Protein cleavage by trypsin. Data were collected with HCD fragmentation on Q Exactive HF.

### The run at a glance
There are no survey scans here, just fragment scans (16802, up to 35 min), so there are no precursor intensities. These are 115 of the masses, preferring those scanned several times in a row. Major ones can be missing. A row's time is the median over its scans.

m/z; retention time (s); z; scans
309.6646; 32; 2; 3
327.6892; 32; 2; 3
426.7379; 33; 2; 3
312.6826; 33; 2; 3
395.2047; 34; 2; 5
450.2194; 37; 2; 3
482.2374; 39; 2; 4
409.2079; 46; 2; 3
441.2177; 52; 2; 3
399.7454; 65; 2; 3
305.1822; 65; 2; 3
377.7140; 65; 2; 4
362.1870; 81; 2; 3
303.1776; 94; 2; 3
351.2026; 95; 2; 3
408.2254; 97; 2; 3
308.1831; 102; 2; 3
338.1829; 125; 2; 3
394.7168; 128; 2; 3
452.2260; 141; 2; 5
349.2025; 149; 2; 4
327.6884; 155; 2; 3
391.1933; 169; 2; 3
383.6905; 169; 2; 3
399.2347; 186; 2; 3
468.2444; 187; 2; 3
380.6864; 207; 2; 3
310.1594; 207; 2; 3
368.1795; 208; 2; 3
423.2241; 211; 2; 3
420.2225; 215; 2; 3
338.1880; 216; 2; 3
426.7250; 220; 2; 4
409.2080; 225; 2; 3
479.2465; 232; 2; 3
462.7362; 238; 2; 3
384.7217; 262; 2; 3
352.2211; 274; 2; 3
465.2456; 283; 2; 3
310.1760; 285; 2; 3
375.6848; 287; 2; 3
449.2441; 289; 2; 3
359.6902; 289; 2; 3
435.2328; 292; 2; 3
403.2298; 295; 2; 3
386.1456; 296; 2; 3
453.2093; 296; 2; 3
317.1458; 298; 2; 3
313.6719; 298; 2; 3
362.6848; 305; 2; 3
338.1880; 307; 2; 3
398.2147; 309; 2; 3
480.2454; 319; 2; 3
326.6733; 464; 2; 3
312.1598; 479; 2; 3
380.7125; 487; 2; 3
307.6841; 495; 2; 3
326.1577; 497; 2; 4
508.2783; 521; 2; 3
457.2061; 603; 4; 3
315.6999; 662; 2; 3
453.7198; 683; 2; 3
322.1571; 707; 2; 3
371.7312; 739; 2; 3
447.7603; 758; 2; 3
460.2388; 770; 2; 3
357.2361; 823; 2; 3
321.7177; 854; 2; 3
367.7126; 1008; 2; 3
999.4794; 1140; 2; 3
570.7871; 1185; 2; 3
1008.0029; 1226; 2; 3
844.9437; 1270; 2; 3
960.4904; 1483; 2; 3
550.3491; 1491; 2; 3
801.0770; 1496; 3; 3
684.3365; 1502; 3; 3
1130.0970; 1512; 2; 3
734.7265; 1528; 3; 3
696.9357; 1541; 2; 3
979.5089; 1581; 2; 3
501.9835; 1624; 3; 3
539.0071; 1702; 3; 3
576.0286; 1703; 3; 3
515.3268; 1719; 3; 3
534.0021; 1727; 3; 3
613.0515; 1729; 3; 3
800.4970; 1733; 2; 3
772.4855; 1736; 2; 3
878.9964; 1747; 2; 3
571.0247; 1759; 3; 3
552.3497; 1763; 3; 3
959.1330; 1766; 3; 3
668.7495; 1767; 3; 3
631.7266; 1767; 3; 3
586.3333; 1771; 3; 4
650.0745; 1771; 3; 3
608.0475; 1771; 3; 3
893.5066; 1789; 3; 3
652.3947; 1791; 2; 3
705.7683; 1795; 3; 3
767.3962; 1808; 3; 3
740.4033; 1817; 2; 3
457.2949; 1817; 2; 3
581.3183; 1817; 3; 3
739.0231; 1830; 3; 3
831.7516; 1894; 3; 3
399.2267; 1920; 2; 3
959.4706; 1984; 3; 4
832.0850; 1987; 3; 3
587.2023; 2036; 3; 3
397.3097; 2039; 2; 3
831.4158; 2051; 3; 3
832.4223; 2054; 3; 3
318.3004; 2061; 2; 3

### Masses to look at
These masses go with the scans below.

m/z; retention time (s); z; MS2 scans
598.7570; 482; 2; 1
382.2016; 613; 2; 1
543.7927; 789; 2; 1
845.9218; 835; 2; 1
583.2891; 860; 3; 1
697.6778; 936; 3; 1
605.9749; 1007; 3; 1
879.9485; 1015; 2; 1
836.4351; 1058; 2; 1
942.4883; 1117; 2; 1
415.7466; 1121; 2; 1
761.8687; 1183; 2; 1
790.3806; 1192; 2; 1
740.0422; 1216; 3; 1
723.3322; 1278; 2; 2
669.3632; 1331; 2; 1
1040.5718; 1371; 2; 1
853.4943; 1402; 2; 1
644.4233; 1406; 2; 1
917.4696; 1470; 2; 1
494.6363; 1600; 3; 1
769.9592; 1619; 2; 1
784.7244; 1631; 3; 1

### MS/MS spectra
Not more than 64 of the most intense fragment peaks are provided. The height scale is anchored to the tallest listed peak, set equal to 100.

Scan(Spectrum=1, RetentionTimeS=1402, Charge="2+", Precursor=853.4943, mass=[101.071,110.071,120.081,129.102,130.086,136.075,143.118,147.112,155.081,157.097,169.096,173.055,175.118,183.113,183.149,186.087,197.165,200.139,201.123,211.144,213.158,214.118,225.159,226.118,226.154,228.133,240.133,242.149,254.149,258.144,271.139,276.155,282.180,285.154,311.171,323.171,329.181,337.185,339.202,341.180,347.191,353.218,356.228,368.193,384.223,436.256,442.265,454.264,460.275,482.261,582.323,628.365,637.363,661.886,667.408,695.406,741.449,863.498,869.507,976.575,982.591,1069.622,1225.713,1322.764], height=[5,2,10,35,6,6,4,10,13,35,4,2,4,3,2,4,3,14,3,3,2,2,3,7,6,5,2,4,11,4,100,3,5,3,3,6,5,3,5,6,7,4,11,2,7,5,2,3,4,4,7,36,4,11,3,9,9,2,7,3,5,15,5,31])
Peptide: GVNLPGVSIQLPALAEK, secure
Peak annotations:
101.071: immonium Q
129.102: a(2)
130.086: y(1)-NH3
147.112: y(1)
155.081: int(PG)
157.097: b(2)
169.096: int(PA)
183.113: int(SI-H2O)
183.149: int(LP-CO)
200.139: int(NL-CO)
201.123: int(SI)
211.144: int(LP)
214.118: int(VN)
228.133: int(NL)
242.149: int(IQ)
254.149: int(PGV)
258.144: y(2)-H2O
271.139: b(3)
276.155: y(2)
282.180: int(LPA)
329.181: y(3)-H2O
339.202: int(QLP)
341.180: int(PGVS)
347.191: y(3)
353.218: int(PALA)
356.228: a(4)
384.223: b(4)
442.265: y(4)-H2O
454.264: int(PGVSI)
460.275: y(4)
482.261: int(PALAE)
582.323: int(PGVSIQ)
628.365: y(6)
637.363: b(7)
661.886: y(13)++
741.449: y(7)
869.507: y(8)
982.591: y(9)
1069.622: y(10)
1225.713: y(12)
1322.764: y(13)

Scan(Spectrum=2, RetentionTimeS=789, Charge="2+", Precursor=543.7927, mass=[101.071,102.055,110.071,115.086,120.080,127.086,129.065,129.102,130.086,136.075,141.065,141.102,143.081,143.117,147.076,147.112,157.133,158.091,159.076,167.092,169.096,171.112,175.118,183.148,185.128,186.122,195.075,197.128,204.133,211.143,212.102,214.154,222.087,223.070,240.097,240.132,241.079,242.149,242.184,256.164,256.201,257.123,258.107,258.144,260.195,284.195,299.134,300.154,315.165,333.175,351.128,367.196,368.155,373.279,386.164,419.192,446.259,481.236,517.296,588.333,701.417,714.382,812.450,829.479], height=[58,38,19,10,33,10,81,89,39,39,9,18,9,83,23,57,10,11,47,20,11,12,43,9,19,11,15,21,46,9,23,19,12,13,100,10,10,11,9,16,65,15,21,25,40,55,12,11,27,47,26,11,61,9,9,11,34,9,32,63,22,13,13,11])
Peptide: EQQIAALE(+57.02)K, favoured
Peak annotations:
101.071: immonium Q
102.055: a(1)
129.102: y(1)-H2O
130.086: y(1)-NH3
147.112: y(1)
240.097: b(2)-H2O
241.079: b(2)-NH3
256.164: int(IAA)
258.107: b(2)
315.165: y(2)-H2O
333.175: y(2)
368.155: b(3)-H2O
386.164: b(3)
446.259: y(3)
481.236: b(4)-H2O
517.296: y(4)
588.333: y(5)
701.417: y(6)
812.450: y(7)-NH3
829.479: y(7)

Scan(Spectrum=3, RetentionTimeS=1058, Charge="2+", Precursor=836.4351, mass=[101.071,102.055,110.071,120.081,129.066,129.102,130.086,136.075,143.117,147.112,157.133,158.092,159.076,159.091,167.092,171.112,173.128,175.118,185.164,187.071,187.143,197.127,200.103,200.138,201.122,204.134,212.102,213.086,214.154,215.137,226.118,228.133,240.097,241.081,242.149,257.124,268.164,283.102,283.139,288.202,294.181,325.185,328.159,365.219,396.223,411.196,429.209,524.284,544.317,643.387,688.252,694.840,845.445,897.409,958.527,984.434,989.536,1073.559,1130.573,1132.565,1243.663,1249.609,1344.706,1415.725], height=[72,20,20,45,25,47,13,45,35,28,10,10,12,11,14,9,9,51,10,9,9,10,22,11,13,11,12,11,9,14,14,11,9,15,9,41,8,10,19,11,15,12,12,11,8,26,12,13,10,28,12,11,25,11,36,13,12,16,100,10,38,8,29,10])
Peptide: GAQATIGDLSDVQQIR, secure
Peak annotations:
101.071: a(2)
129.066: b(2)
143.117: int(IG-CO)
158.092: y(1)-NH3
171.112: int(IG)
173.128: int(LS-CO)
175.118: y(1)
187.143: int(TI-CO)
197.127: int(TI-H2O)
200.103: int(AQ)
200.138: int(VQ-CO)
201.122: int(LS)
214.154: int(QI-CO)
215.137: int(TI)
228.133: int(VQ)
240.097: b(3)-NH3
242.149: int(QI)
257.124: b(3)
288.202: y(2)
328.159: b(4)
411.196: b(5)-H2O
429.209: b(5)
524.284: b(6)-H2O
544.317: y(4)
643.387: y(5)
845.445: y(7)
958.527: y(8)
1073.559: y(9)
1130.573: y(10)
1243.663: y(11)
1344.706: y(12)

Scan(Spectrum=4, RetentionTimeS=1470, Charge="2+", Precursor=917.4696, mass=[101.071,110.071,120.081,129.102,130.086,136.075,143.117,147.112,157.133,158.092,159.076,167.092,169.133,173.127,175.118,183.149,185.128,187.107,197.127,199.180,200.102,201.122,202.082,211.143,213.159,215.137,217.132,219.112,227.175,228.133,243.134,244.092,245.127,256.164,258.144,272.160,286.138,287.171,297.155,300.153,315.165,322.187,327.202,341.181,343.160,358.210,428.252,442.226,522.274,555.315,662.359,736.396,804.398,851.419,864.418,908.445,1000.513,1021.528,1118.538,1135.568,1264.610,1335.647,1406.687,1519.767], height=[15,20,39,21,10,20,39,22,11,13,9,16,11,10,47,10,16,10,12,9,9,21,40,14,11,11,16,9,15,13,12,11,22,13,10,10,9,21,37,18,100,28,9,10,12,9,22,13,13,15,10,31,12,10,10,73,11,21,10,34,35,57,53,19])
Peptide: NSLLAAQ(+0.98)NIGDTIAEFR, secure
Peak annotations:
120.081: immonium F
157.133: int(LA-CO)
158.092: y(1)-NH3
173.127: int(SL-CO)
175.118: y(1)
185.128: int(LA)
197.127: int(TI-H2O)
199.180: int(LL-CO)
201.122: int(SL)
202.082: b(2)
215.137: int(TI)
227.175: int(LL)
228.133: int(NI)
244.092: int(Q(+0.98)N)
256.164: int(LAA)
286.138: int(IGD)
287.171: a(3)
297.155: b(3)-H2O
315.165: b(3)
322.187: y(2)
428.252: b(4)
736.396: y(6)
851.419: y(7)
908.445: y(8)
1021.528: y(9)
1118.538: y(10)-NH3
1135.568: y(10)
1264.610: y(11)
1335.647: y(12)
1406.687: y(13)
1519.767: y(14)

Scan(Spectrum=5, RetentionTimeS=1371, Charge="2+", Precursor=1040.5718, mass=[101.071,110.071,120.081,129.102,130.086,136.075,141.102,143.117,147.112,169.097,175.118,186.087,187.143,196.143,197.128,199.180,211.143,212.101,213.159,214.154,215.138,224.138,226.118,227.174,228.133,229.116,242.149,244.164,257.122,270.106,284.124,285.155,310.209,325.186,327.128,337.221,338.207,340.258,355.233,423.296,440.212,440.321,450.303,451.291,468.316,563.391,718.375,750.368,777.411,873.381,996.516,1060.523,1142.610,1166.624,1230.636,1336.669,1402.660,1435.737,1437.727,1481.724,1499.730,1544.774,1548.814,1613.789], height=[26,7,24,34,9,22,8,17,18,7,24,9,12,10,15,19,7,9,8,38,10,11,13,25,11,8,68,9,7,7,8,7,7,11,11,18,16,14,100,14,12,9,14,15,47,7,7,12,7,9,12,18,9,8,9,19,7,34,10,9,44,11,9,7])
Peptide: QILILPGDGIGPEIM(+15.99)AEAVK, probable
Peak annotations:
101.071: a(1)
129.102: y(1)-H2O
130.086: y(1)-NH3
147.112: y(1)
199.180: int(IL-CO)
211.143: int(LP)
214.154: a(2)
224.138: b(2)-H2O
227.174: int(IL)
228.133: int(GIG)
242.149: b(2)
270.106: int(PGD)
284.124: int(GPE)
325.186: int(GIGP)
327.128: int(PGDG)
337.221: b(3)-H2O
338.207: b(3)-NH3
340.258: int(ILI)
355.233: b(3)
440.212: int(PGDGI)
440.321: a(4)
450.303: b(4)-H2O
451.291: b(4)-NH3
468.316: b(4)
563.391: b(5)-H2O
718.375: y(15)-CH4SO++
750.368: y(15)++
777.411: y(7)
1060.523: y(10)
1230.636: y(12)
1435.737: y(15)-CH4SO
1481.724: y(15)-H2O
1499.730: y(15)
1548.814: y(16)-CH4SO

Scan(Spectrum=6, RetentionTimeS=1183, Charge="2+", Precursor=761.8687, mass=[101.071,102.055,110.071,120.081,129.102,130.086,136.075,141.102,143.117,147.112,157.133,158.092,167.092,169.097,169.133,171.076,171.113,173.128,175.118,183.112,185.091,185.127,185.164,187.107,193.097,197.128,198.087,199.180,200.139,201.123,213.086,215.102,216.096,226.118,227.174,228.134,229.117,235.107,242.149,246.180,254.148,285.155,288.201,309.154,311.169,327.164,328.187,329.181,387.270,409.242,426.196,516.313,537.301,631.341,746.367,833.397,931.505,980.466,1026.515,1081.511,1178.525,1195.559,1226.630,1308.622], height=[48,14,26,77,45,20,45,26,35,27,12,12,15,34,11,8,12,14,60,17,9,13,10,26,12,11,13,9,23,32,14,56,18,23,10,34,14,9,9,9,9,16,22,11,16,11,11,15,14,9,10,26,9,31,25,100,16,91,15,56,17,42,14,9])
Peptide: VDLNTFSDDEVLR, secure
Peak annotations:
102.055: immonium E
120.081: immonium F
158.092: y(1)-NH3
175.118: y(1)
187.107: a(2)
198.087: int(NT-H2O)
200.139: int(LN-CO)
201.123: int(DL-CO)
215.102: b(2)
216.096: int(NT)
228.134: int(LN)
229.117: int(DL)
235.107: int(FS)
288.201: y(2)
311.169: int(LNT-H2O)
328.187: b(3)
329.181: int(LNT)
387.270: y(3)
516.313: y(4)
631.341: y(5)
746.367: y(6)
833.397: y(7)
980.466: y(8)
1081.511: y(9)
1178.525: y(10)-NH3
1195.559: y(10)

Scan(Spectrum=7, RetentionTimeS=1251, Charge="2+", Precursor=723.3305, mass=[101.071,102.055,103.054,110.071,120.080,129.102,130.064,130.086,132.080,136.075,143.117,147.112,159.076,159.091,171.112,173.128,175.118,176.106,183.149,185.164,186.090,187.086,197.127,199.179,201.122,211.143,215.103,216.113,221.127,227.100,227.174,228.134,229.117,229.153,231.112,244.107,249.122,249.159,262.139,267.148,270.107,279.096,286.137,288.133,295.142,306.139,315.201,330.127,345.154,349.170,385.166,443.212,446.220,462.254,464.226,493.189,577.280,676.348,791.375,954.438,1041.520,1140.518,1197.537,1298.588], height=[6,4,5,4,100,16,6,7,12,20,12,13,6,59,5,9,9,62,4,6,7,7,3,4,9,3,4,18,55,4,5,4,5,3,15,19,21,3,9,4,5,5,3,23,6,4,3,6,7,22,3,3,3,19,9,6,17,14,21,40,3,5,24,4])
Peptide: FTGWYDVDLSDK, secure
Peak annotations:
120.080: immonium F
129.102: y(1)-H2O
130.086: y(1)-NH3
136.075: immonium Y
147.112: y(1)
159.076: int(TG)
159.091: immonium W
173.128: int(LS-CO)
201.122: int(LS)
215.103: int(DV)
216.113: int(GW-CO)
221.127: a(2)
229.117: int(DL)
231.112: b(2)-H2O
244.107: int(GW)
249.122: b(2)
262.139: y(2)
279.096: int(YD)
288.133: b(3)-H2O
330.127: int(DVD)
345.154: int(TGW)
349.170: y(3)
443.212: int(DVDL)
462.254: y(4)
493.189: int(YDVD)
577.280: y(5)
676.348: y(6)
791.375: y(7)
954.438: y(8)
1140.518: y(9)
1197.537: y(10)
1298.588: y(11)

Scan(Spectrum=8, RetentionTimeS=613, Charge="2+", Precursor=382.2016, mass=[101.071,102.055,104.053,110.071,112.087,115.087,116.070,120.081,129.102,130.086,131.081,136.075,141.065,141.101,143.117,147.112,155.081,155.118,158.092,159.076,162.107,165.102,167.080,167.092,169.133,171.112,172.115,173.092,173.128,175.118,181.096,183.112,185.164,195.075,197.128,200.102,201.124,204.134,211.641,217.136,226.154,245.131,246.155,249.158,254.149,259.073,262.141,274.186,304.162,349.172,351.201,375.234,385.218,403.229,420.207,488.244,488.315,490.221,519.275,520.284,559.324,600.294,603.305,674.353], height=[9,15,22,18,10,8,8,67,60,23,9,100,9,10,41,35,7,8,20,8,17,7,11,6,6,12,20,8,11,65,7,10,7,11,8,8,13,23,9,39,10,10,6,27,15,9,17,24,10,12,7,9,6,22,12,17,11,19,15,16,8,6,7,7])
Peptide: MLVASDK, probable
Peak annotations:
104.053: immonium M
129.102: y(1)-H2O
130.086: y(1)-NH3
147.112: y(1)
217.136: a(2)
245.131: b(2)
262.141: y(2)
349.172: y(3)
420.207: y(4)
519.275: y(5)

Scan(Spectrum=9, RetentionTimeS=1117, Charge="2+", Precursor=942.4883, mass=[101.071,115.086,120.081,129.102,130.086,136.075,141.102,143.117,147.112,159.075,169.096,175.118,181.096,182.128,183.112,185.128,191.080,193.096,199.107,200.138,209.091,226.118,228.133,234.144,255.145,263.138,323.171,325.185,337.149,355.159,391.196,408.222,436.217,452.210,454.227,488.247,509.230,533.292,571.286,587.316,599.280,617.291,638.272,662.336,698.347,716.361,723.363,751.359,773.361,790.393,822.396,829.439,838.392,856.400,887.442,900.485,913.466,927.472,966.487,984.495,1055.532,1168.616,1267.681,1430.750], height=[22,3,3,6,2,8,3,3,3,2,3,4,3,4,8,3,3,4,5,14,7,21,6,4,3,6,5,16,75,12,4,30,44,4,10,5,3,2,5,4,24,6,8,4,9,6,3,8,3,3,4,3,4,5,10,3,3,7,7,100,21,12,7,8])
Peptide: unassigned

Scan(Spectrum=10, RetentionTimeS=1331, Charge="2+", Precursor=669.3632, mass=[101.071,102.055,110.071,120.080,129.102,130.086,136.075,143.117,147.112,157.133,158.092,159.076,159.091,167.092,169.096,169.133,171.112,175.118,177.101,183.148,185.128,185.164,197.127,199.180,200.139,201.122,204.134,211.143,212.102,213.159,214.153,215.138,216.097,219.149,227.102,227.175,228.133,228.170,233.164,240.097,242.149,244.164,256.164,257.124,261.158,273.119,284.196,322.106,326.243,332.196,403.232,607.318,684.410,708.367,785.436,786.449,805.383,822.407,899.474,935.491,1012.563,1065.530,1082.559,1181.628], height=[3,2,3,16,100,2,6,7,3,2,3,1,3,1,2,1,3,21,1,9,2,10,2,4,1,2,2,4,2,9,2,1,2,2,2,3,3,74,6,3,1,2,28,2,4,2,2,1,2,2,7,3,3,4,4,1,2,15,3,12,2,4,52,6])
Peptide: (+57.02)-VVFINTGFLDR, probable
Peak annotations:
120.080: immonium F
129.102: a(1)
158.092: y(1)-NH3
159.076: int(TG)
175.118: y(1)
200.139: int(IN-CO)
216.097: int(NT)
228.133: int(IN)
228.170: a(2)
233.164: int(FI-CO)
256.164: b(2)
261.158: int(FI)
273.119: y(2)-NH3
403.232: b(3)
607.318: y(5)
708.367: y(6)
805.383: y(7)-NH3
822.407: y(7)
935.491: b(8)
1065.530: y(9)-NH3
1082.559: y(9)
1181.628: y(10)

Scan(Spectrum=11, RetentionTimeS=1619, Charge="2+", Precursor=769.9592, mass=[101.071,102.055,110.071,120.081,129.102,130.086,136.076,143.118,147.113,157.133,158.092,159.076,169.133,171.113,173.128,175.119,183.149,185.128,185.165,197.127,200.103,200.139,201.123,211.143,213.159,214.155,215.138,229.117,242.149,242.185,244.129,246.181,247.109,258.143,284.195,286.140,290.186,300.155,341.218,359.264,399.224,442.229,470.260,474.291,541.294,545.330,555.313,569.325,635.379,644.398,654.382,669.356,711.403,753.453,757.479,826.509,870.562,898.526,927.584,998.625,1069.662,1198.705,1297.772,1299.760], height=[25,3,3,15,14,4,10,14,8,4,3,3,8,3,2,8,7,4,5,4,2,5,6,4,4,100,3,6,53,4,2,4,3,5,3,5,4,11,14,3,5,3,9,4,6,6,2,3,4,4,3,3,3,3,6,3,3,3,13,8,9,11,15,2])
Peptide: (+57.02)-AIVEAAGLLVADIVK, favoured
Peak annotations:
101.071: a(1)
102.055: immonium E
129.102: y(1)-H2O
130.086: y(1)-NH3
143.118: int(GL-CO)
147.113: y(1)
171.113: int(GL)
185.165: int(IV-CO)
200.103: int(AAG)
201.123: int(VE-CO)
213.159: int(IV)
214.155: a(2)
229.117: int(VE)
242.149: b(2)
246.181: y(2)
284.195: int(GLL)
286.140: int(VAD)
300.155: int(VEA)
341.218: b(3)
359.264: y(3)
399.224: int(LVAD)
470.260: b(4)
474.291: y(4)
541.294: b(5)
545.330: y(5)
644.398: y(6)
669.356: b(7)
757.479: y(7)
870.562: y(8)
927.584: y(9)
998.625: y(10)
1069.662: y(11)
1198.705: y(12)
1297.772: y(13)

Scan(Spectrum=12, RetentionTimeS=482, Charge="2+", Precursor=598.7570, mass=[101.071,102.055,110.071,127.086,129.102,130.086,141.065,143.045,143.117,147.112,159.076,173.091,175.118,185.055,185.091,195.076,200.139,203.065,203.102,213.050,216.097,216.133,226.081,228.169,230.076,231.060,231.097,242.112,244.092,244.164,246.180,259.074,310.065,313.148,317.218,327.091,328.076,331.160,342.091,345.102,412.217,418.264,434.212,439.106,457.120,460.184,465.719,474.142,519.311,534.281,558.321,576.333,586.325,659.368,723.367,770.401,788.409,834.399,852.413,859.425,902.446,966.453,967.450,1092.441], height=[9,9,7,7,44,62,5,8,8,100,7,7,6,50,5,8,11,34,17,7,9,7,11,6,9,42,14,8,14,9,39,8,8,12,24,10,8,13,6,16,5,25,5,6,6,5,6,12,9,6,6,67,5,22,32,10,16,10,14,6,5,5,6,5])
Peptide: DDNEM(+15.99)GTTAVK, secure
Peak annotations:
102.055: immonium E
129.102: y(1)-H2O
130.086: y(1)-NH3
141.065: int(GT-H2O)
147.112: y(1)
159.076: int(GT)
173.091: int(TA)
185.091: int(TT-H2O)
203.065: a(2)
203.102: int(TT)
213.050: b(2)-H2O
216.097: int(NE-CO)
226.081: int(NE-H2O)
228.169: y(2)-H2O
230.076: int(DN)
231.060: b(2)
244.092: int(NE)
246.180: y(2)
317.218: y(3)
327.091: b(3)-H2O
328.076: b(3)-NH3
331.160: int(GTTA)
345.102: b(3)
418.264: y(4)
457.120: b(4)-NH3
474.142: b(4)
519.311: y(5)
558.321: y(6)-H2O
576.333: y(6)
659.368: y(7)-CH4SO
723.367: y(7)
788.409: y(8)-CH4SO
834.399: y(8)-H2O
852.413: y(8)
966.453: y(9)
967.450: y(9) 13C

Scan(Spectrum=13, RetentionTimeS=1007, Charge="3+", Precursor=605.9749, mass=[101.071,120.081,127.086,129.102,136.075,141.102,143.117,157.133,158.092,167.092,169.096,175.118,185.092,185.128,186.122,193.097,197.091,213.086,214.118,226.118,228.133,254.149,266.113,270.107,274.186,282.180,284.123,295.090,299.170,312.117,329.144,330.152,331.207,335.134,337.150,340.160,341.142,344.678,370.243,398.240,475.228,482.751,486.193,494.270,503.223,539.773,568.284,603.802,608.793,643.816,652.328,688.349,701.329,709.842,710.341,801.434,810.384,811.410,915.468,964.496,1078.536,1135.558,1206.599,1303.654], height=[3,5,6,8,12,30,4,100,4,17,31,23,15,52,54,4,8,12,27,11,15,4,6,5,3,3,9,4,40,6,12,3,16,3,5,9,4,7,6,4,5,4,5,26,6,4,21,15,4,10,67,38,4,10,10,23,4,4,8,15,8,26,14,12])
Peptide: ALNVDPAGNYIH(+57.02)YGVR, probable
Peak annotations:
136.075: immonium Y
141.102: int(PA-CO)
157.133: a(2)
158.092: y(1)-NH3
169.096: int(PA)
175.118: y(1)
185.092: int(DP-CO)
185.128: b(2)
186.122: int(NV-CO)
213.086: int(DP)
214.118: int(NV)
226.118: int(PAG)
228.133: int(LN)
274.186: y(2)
284.123: int(DPA)
299.170: b(3)
329.144: int(NVD)
331.207: y(3)
335.134: int(GNY)
340.160: int(PAGN)
341.142: int(DPAG)
344.678: y(5)++
370.243: a(4)
398.240: b(4)
482.751: y(7)++
494.270: y(4)
503.223: int(PAGNY)
539.773: y(8)++
568.284: y(9)++
603.802: y(10)++
643.816: y(11)-NH3++
652.328: y(11)++
688.349: y(5)
701.329: y(12)-NH3++
709.842: y(12)++
710.341: y(12)++ 13C
801.434: y(6)
964.496: y(7)
1078.536: y(8)
1135.558: y(9)
1206.599: y(10)
1303.654: y(11)

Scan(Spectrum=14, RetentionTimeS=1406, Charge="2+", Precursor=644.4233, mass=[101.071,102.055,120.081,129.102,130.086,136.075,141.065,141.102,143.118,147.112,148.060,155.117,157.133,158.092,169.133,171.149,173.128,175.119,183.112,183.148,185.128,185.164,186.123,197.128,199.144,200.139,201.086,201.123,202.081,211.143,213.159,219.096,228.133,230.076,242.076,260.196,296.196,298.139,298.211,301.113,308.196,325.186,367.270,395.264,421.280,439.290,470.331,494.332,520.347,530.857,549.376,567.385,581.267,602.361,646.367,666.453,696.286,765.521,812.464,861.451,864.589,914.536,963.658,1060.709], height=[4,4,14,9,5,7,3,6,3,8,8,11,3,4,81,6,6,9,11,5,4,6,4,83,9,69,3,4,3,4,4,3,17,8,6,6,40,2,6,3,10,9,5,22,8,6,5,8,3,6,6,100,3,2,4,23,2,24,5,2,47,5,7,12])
Peptide: NLPVVVVPPILK, secure
Peak annotations:
129.102: y(1)-H2O
130.086: y(1)-NH3
147.112: y(1)
169.133: int(PV-CO)
171.149: int(VV-CO)
183.148: int(LP-CO)
197.128: int(PV)
199.144: int(VV)
200.139: a(2)
211.143: int(LP)
228.133: b(2)
260.196: y(2)
296.196: int(PVV)
298.211: int(VVV)
308.196: int(PPI)
325.186: b(3)
395.264: int(PVVV)
421.280: int(PPIL)
470.331: y(4)
494.332: int(PVVVV)
530.857: y(10)++
567.385: y(5)
666.453: y(6)
765.521: y(7)
864.589: y(8)
963.658: y(9)
1060.709: y(10)

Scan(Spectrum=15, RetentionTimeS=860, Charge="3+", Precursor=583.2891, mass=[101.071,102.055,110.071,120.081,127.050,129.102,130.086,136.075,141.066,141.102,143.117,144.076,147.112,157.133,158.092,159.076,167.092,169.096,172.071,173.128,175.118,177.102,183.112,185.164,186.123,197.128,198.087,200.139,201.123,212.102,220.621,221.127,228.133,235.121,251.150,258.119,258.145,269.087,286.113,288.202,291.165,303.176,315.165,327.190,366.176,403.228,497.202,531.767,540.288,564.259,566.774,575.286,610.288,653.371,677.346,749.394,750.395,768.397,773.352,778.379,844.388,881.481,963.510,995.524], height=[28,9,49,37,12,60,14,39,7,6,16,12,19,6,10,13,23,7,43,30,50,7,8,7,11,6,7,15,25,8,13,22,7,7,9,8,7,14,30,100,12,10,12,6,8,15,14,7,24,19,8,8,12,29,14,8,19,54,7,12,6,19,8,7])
Peptide: (+57.02)-SSQHIYAQVISADGSK, uncertain or SSQH(+57.02)IYAQVISADGSK, outside chance
Peak annotations for the leading candidate:
101.071: immonium Q
110.071: immonium H
129.102: y(1)-H2O
130.086: y(1)-NH3
136.075: immonium Y
147.112: y(1)
291.165: y(3)
497.202: b(4)
564.259: y(6)
610.288: b(5)
677.346: y(7)
773.352: b(6)
844.388: b(7)

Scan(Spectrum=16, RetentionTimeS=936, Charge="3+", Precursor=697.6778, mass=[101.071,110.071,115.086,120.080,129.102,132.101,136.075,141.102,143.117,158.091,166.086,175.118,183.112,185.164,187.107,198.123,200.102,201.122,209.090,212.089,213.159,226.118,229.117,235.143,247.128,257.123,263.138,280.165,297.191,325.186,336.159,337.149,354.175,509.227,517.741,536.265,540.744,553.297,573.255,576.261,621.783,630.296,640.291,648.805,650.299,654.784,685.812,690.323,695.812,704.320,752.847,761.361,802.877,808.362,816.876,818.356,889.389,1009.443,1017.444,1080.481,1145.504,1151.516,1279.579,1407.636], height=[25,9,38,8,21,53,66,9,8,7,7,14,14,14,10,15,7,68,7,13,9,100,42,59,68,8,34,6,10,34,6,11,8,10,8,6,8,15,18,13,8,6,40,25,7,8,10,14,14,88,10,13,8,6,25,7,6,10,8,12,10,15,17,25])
Peptide: VYAGTEHNHAAQQPQVLDI, secure
Peak annotations:
101.071: immonium Q
110.071: immonium H
132.101: y(1)
136.075: immonium Y
185.164: int(VL-CO)
198.123: int(QP-CO)
200.102: int(AQ)
213.159: int(VL)
226.118: int(QP)
229.117: y(2)-H2O
235.143: a(2)
247.128: y(2)
257.123: int(QQ)
263.138: b(2)
325.186: int(PQV)
354.175: int(QQP)
540.744: b(10)++
553.297: int(PQVLD)
576.261: b(11)++
640.291: b(12)++
695.812: b(13)-NH3++
704.320: b(13)++
752.847: b(14)++
808.362: b(15)-NH3++
816.876: b(15)++
1009.443: b(9)
1080.481: b(10)
1151.516: b(11)
1279.579: b(12)
1407.636: b(13)

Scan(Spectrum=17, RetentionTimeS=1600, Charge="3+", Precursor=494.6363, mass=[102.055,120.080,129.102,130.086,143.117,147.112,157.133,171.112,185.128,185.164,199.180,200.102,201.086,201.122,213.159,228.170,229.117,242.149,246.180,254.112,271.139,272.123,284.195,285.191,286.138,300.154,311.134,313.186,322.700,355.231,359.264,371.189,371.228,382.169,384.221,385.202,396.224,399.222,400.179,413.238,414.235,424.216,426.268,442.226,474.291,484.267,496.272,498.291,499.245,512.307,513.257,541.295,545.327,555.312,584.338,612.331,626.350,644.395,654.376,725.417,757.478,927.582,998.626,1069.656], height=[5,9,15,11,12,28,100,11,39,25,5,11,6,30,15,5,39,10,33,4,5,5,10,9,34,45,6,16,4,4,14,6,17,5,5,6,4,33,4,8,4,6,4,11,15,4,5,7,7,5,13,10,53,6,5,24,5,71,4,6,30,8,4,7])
Peptide: AIVEAAGLLVADIVK, secure
Peak annotations:
102.055: immonium E
129.102: y(1)-H2O
130.086: y(1)-NH3
143.117: int(GL-CO)
147.112: y(1)
157.133: a(2)
171.112: int(GL)
185.128: b(2)
185.164: int(IV-CO)
200.102: int(AAG)
201.086: int(EA)
201.122: int(VE-CO)
213.159: int(IV)
228.170: y(2)-H2O
229.117: int(VE)
242.149: int(AGL)
246.180: y(2)
254.112: int(EAA-H2O)
272.123: int(EAA)
284.195: b(3)
286.138: int(VAD)
300.154: int(VEA)
313.186: int(AAGL)
322.700: y(6)++
355.231: int(AGLL)
359.264: y(3)
371.189: int(VEAA)
399.222: int(LVAD)
413.238: b(4)
474.291: y(4)
545.327: y(5)
555.312: b(6)
584.338: a(7)
612.331: b(7)
644.395: y(6)
725.417: b(8)
757.478: y(7)
927.582: y(9)
998.626: y(10)
1069.656: y(11)

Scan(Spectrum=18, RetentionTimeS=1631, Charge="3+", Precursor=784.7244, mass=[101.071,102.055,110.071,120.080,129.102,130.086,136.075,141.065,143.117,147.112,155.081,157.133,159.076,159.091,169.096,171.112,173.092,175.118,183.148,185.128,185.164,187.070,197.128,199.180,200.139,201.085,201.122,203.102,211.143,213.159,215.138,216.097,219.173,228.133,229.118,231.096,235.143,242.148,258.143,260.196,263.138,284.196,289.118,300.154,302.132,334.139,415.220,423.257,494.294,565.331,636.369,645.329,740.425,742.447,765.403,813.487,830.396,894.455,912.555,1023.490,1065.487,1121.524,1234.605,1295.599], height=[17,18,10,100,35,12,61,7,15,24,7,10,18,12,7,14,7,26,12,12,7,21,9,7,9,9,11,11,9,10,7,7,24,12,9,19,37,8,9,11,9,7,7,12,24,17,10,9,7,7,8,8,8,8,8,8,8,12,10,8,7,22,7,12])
Peptide: TEAIVMIGEIGGSAEEEAAAYIK, secure
Peak annotations:
102.055: immonium E
129.102: y(1)-H2O
130.086: y(1)-NH3
136.075: immonium Y
147.112: y(1)
203.102: a(2)
216.097: int(GSA)
228.133: int(IGG)
231.096: b(2)
260.196: y(2)
284.196: int(AIV)
300.154: int(IGE)
302.132: b(3)
415.220: b(4)
423.257: y(3)
494.294: y(4)
565.331: y(5)
636.369: y(6)
645.329: b(6)
765.403: y(7)
894.455: y(8)
1023.490: y(9)
1295.599: y(13)

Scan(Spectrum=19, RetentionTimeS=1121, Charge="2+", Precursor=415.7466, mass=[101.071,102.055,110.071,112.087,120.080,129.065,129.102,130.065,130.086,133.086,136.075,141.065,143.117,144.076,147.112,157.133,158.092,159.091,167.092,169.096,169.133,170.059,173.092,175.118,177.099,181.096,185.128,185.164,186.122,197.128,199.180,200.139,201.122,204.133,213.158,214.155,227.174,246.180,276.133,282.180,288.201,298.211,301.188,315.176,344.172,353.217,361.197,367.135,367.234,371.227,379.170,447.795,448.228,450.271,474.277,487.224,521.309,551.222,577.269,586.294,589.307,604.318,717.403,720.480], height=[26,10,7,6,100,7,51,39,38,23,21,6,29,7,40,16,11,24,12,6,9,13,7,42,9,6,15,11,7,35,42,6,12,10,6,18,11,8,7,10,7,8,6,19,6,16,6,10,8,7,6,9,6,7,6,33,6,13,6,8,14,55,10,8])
Peptide: LLGVSWR, favoured
Peak annotations:
112.087: immonium R-NH3
158.092: y(1)-NH3
159.091: immonium W
175.118: y(1)
199.180: a(2)
227.174: b(2)
344.172: y(2)-NH3
361.197: y(2)
448.228: y(3)
604.318: y(5)
717.403: y(6)

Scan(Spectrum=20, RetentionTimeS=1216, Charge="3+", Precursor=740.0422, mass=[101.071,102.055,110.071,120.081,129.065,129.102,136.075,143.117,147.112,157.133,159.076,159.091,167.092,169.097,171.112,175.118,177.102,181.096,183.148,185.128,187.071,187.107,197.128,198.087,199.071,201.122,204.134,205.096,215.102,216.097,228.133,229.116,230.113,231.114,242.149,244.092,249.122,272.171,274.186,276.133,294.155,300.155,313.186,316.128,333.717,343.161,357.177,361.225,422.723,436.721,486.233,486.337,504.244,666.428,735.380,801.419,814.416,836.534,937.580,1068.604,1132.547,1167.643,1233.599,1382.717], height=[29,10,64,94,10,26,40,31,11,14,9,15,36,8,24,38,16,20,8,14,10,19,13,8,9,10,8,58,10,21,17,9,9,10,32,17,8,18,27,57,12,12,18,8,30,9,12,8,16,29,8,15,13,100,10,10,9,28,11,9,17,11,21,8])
Peptide: (+57.02)-ADVHAIAHLTGGGFWENIPR, uncertain or ADVH(+57.02)AIAHLTGGGFWENIPR, outside chance or AD(+57.02)VHAIAHLTGGGFWENIPR, outside chance
Peak annotations for the leading candidate:
101.071: a(1)
102.055: immonium E
110.071: immonium H
120.081: immonium F
129.065: b(1)
159.091: immonium W
175.118: y(1)
216.097: a(2)
244.092: b(2)
272.171: y(2)
276.133: b(5)++
343.161: b(3)
357.177: int(ENI)
436.721: b(8)++
735.380: b(7)
814.416: y(6)
1132.547: y(10)
1233.599: y(11)

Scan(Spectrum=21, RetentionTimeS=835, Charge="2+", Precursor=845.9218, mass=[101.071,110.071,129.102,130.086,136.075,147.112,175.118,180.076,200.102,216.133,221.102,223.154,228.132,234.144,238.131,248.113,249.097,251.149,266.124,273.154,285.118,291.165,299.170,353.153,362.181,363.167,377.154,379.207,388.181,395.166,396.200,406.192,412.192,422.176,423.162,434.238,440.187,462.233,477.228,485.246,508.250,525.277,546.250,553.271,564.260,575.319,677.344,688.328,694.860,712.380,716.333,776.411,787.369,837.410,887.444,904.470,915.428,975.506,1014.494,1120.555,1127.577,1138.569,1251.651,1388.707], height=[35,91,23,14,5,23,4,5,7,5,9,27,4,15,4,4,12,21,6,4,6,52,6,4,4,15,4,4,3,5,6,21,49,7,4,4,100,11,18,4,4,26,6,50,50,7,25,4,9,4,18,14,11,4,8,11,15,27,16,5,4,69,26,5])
Peptide: SSQHIYAQVISADGSK, secure
Peak annotations:
101.071: immonium Q
110.071: immonium H
129.102: y(1)-H2O
130.086: y(1)-NH3
136.075: immonium Y
147.112: y(1)
200.102: int(AQ)
216.133: y(2)-H2O
223.154: int(HI-CO)
228.132: int(QV)
234.144: y(2)
238.131: int(QH-CO)
251.149: int(HI)
266.124: int(QH)
273.154: y(3)-H2O
285.118: b(3)-H2O
291.165: y(3)
299.170: int(AQV)
353.153: int(SQH)
363.167: int(YAQ)
379.207: int(QHI)
388.181: y(4)-H2O
406.192: y(4)
412.192: a(4)
422.176: b(4)-H2O
423.162: b(4)-NH3
440.187: b(4)
462.233: int(YAQV)
477.228: y(5)
485.246: int(HIYA)
525.277: a(5)
546.250: y(6)-H2O
553.271: b(5)
564.260: y(6)
677.344: y(7)
694.860: y(13)++
716.333: b(6)
776.411: y(8)
787.369: b(7)
837.410: precursor-NH3++
887.444: y(9)-NH3
904.470: y(9)
915.428: b(8)
975.506: y(10)
1014.494: b(9)
1120.555: y(11)-H2O
1127.577: b(10)
1138.569: y(11)
1251.651: y(12)
1388.707: y(13)

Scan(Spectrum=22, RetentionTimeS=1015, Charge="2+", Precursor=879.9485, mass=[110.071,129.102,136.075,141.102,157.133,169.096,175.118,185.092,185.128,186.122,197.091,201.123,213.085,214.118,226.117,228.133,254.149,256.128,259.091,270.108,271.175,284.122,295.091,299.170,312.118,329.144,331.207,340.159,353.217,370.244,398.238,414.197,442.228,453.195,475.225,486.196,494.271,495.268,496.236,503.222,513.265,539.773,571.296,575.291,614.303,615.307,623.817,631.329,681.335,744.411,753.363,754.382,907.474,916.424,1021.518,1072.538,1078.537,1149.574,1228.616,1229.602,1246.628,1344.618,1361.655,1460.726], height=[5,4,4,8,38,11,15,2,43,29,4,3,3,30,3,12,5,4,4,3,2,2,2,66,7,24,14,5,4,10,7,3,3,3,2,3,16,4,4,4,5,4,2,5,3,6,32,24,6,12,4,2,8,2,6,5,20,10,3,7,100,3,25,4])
Compared with scan 13, the neutral mass is about 57.02 Da lighter. The peaks in common include scan 13's b(2), b(3), b(4), y(1), y(3) and y(4). Shifted by that mass: scan 13's y(5) to 631.329, y(6) to 744.411, y(7) to 907.474, y(8) to 1021.518, y(9) to 1078.537.
Peptide: ALNVDPAGNYIHYGVR, secure
Peak annotations:
110.071: immonium H
136.075: immonium Y
141.102: int(PA-CO)
157.133: a(2)
169.096: int(PA)
175.118: y(1)
185.092: int(DP-CO)
185.128: b(2)
186.122: int(NV-CO)
213.085: int(DP)
214.118: int(NV)
226.117: int(PAG)
228.133: int(LN)
271.175: a(3)
284.122: int(DPA)
299.170: b(3)
329.144: int(NVD)
331.207: y(3)
340.159: int(PAGN)
370.244: a(4)
398.238: b(4)
442.228: int(LNVD)
494.271: y(4)
496.236: b(5)-NH3
503.222: int(PAGNY)
513.265: b(5)
539.773: y(9)++
575.291: y(10)++
614.303: y(5)-NH3
615.307: y(11)-NH3++
623.817: y(11)++
631.329: y(5)
681.335: y(12)++
744.411: y(6)
907.474: y(7)
1021.518: y(8)
1078.537: y(9)
1149.574: y(10)
1229.602: y(11)-NH3
1246.628: y(11)
1344.618: y(12)-NH3
1361.655: y(12)
1460.726: y(13)

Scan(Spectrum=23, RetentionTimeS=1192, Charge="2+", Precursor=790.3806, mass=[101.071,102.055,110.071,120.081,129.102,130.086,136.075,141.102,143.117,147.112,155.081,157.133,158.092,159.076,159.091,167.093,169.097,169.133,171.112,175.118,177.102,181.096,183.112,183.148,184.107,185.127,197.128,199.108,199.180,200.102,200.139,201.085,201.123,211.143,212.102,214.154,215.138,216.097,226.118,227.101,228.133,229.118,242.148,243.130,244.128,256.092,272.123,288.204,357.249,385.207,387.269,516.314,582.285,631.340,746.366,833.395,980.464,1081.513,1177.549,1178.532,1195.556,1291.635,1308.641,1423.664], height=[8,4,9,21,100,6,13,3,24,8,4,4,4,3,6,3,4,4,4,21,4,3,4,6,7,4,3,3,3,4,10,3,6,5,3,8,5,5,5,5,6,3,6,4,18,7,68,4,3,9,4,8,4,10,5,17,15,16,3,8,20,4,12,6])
Relative to scan 6, this peptide measures about 57.02 Da heavier. Recurring here: that scan's y(3), y(4), y(5), y(6), y(7), y(8), y(9) and y(10). Shifted by that mass: that scan's b(2) to 272.123, b(3) to 385.207.
Peptide: (+57.02)-VDLNTFSDDEVLR, probable
Peak annotations:
102.055: immonium E
120.081: immonium F
129.102: a(1)
158.092: y(1)-NH3
175.118: y(1)
200.139: int(LN-CO)
201.123: int(DL-CO)
216.097: int(NT)
228.133: int(LN)
229.118: int(DL)
244.128: a(2)
272.123: b(2)
288.204: y(2)
385.207: b(3)
387.269: y(3)
516.314: y(4)
582.285: b(5)-H2O
631.340: y(5)
746.366: y(6)
833.395: y(7)
980.464: y(8)
1081.513: y(9)
1177.549: y(10)-H2O
1178.532: y(10)-NH3
1195.556: y(10)
1308.641: y(11)
1423.664: y(12)

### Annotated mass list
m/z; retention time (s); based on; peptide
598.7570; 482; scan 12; DDNEM(+15.99)GTTAVK
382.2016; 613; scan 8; MLVASDK
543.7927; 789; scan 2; EQQIAALE(+57.02)K (uncertain)
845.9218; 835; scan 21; SSQHIYAQVISADGSK
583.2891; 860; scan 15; (+57.02)-SSQHIYAQVISADGSK (uncertain)
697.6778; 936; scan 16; VYAGTEHNHAAQQPQVLDI
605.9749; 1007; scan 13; ALNVDPAGNYIH(+57.02)YGVR
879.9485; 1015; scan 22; ALNVDPAGNYIHYGVR
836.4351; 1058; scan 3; GAQATIGDLSDVQQIR
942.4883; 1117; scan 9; not assigned
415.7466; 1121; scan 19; LLGVSWR (uncertain)
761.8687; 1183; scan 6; VDLNTFSDDEVLR
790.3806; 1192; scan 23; (+57.02)-VDLNTFSDDEVLR
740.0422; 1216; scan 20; (+57.02)-ADVHAIAHLTGGGFWENIPR (uncertain)
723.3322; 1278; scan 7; FTGWYDVDLSDK
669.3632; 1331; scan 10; (+57.02)-VVFINTGFLDR
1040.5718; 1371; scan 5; QILILPGDGIGPEIM(+15.99)AEAVK
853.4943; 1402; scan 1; GVNLPGVSIQLPALAEK
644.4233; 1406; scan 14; NLPVVVVPPILK
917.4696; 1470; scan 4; NSLLAAQ(+0.98)NIGDTIAEFR
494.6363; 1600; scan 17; AIVEAAGLLVADIVK
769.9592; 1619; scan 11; (+57.02)-AIVEAAGLLVADIVK (uncertain)
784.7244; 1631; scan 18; TEAIVMIGEIGGSAEEEAAAYIK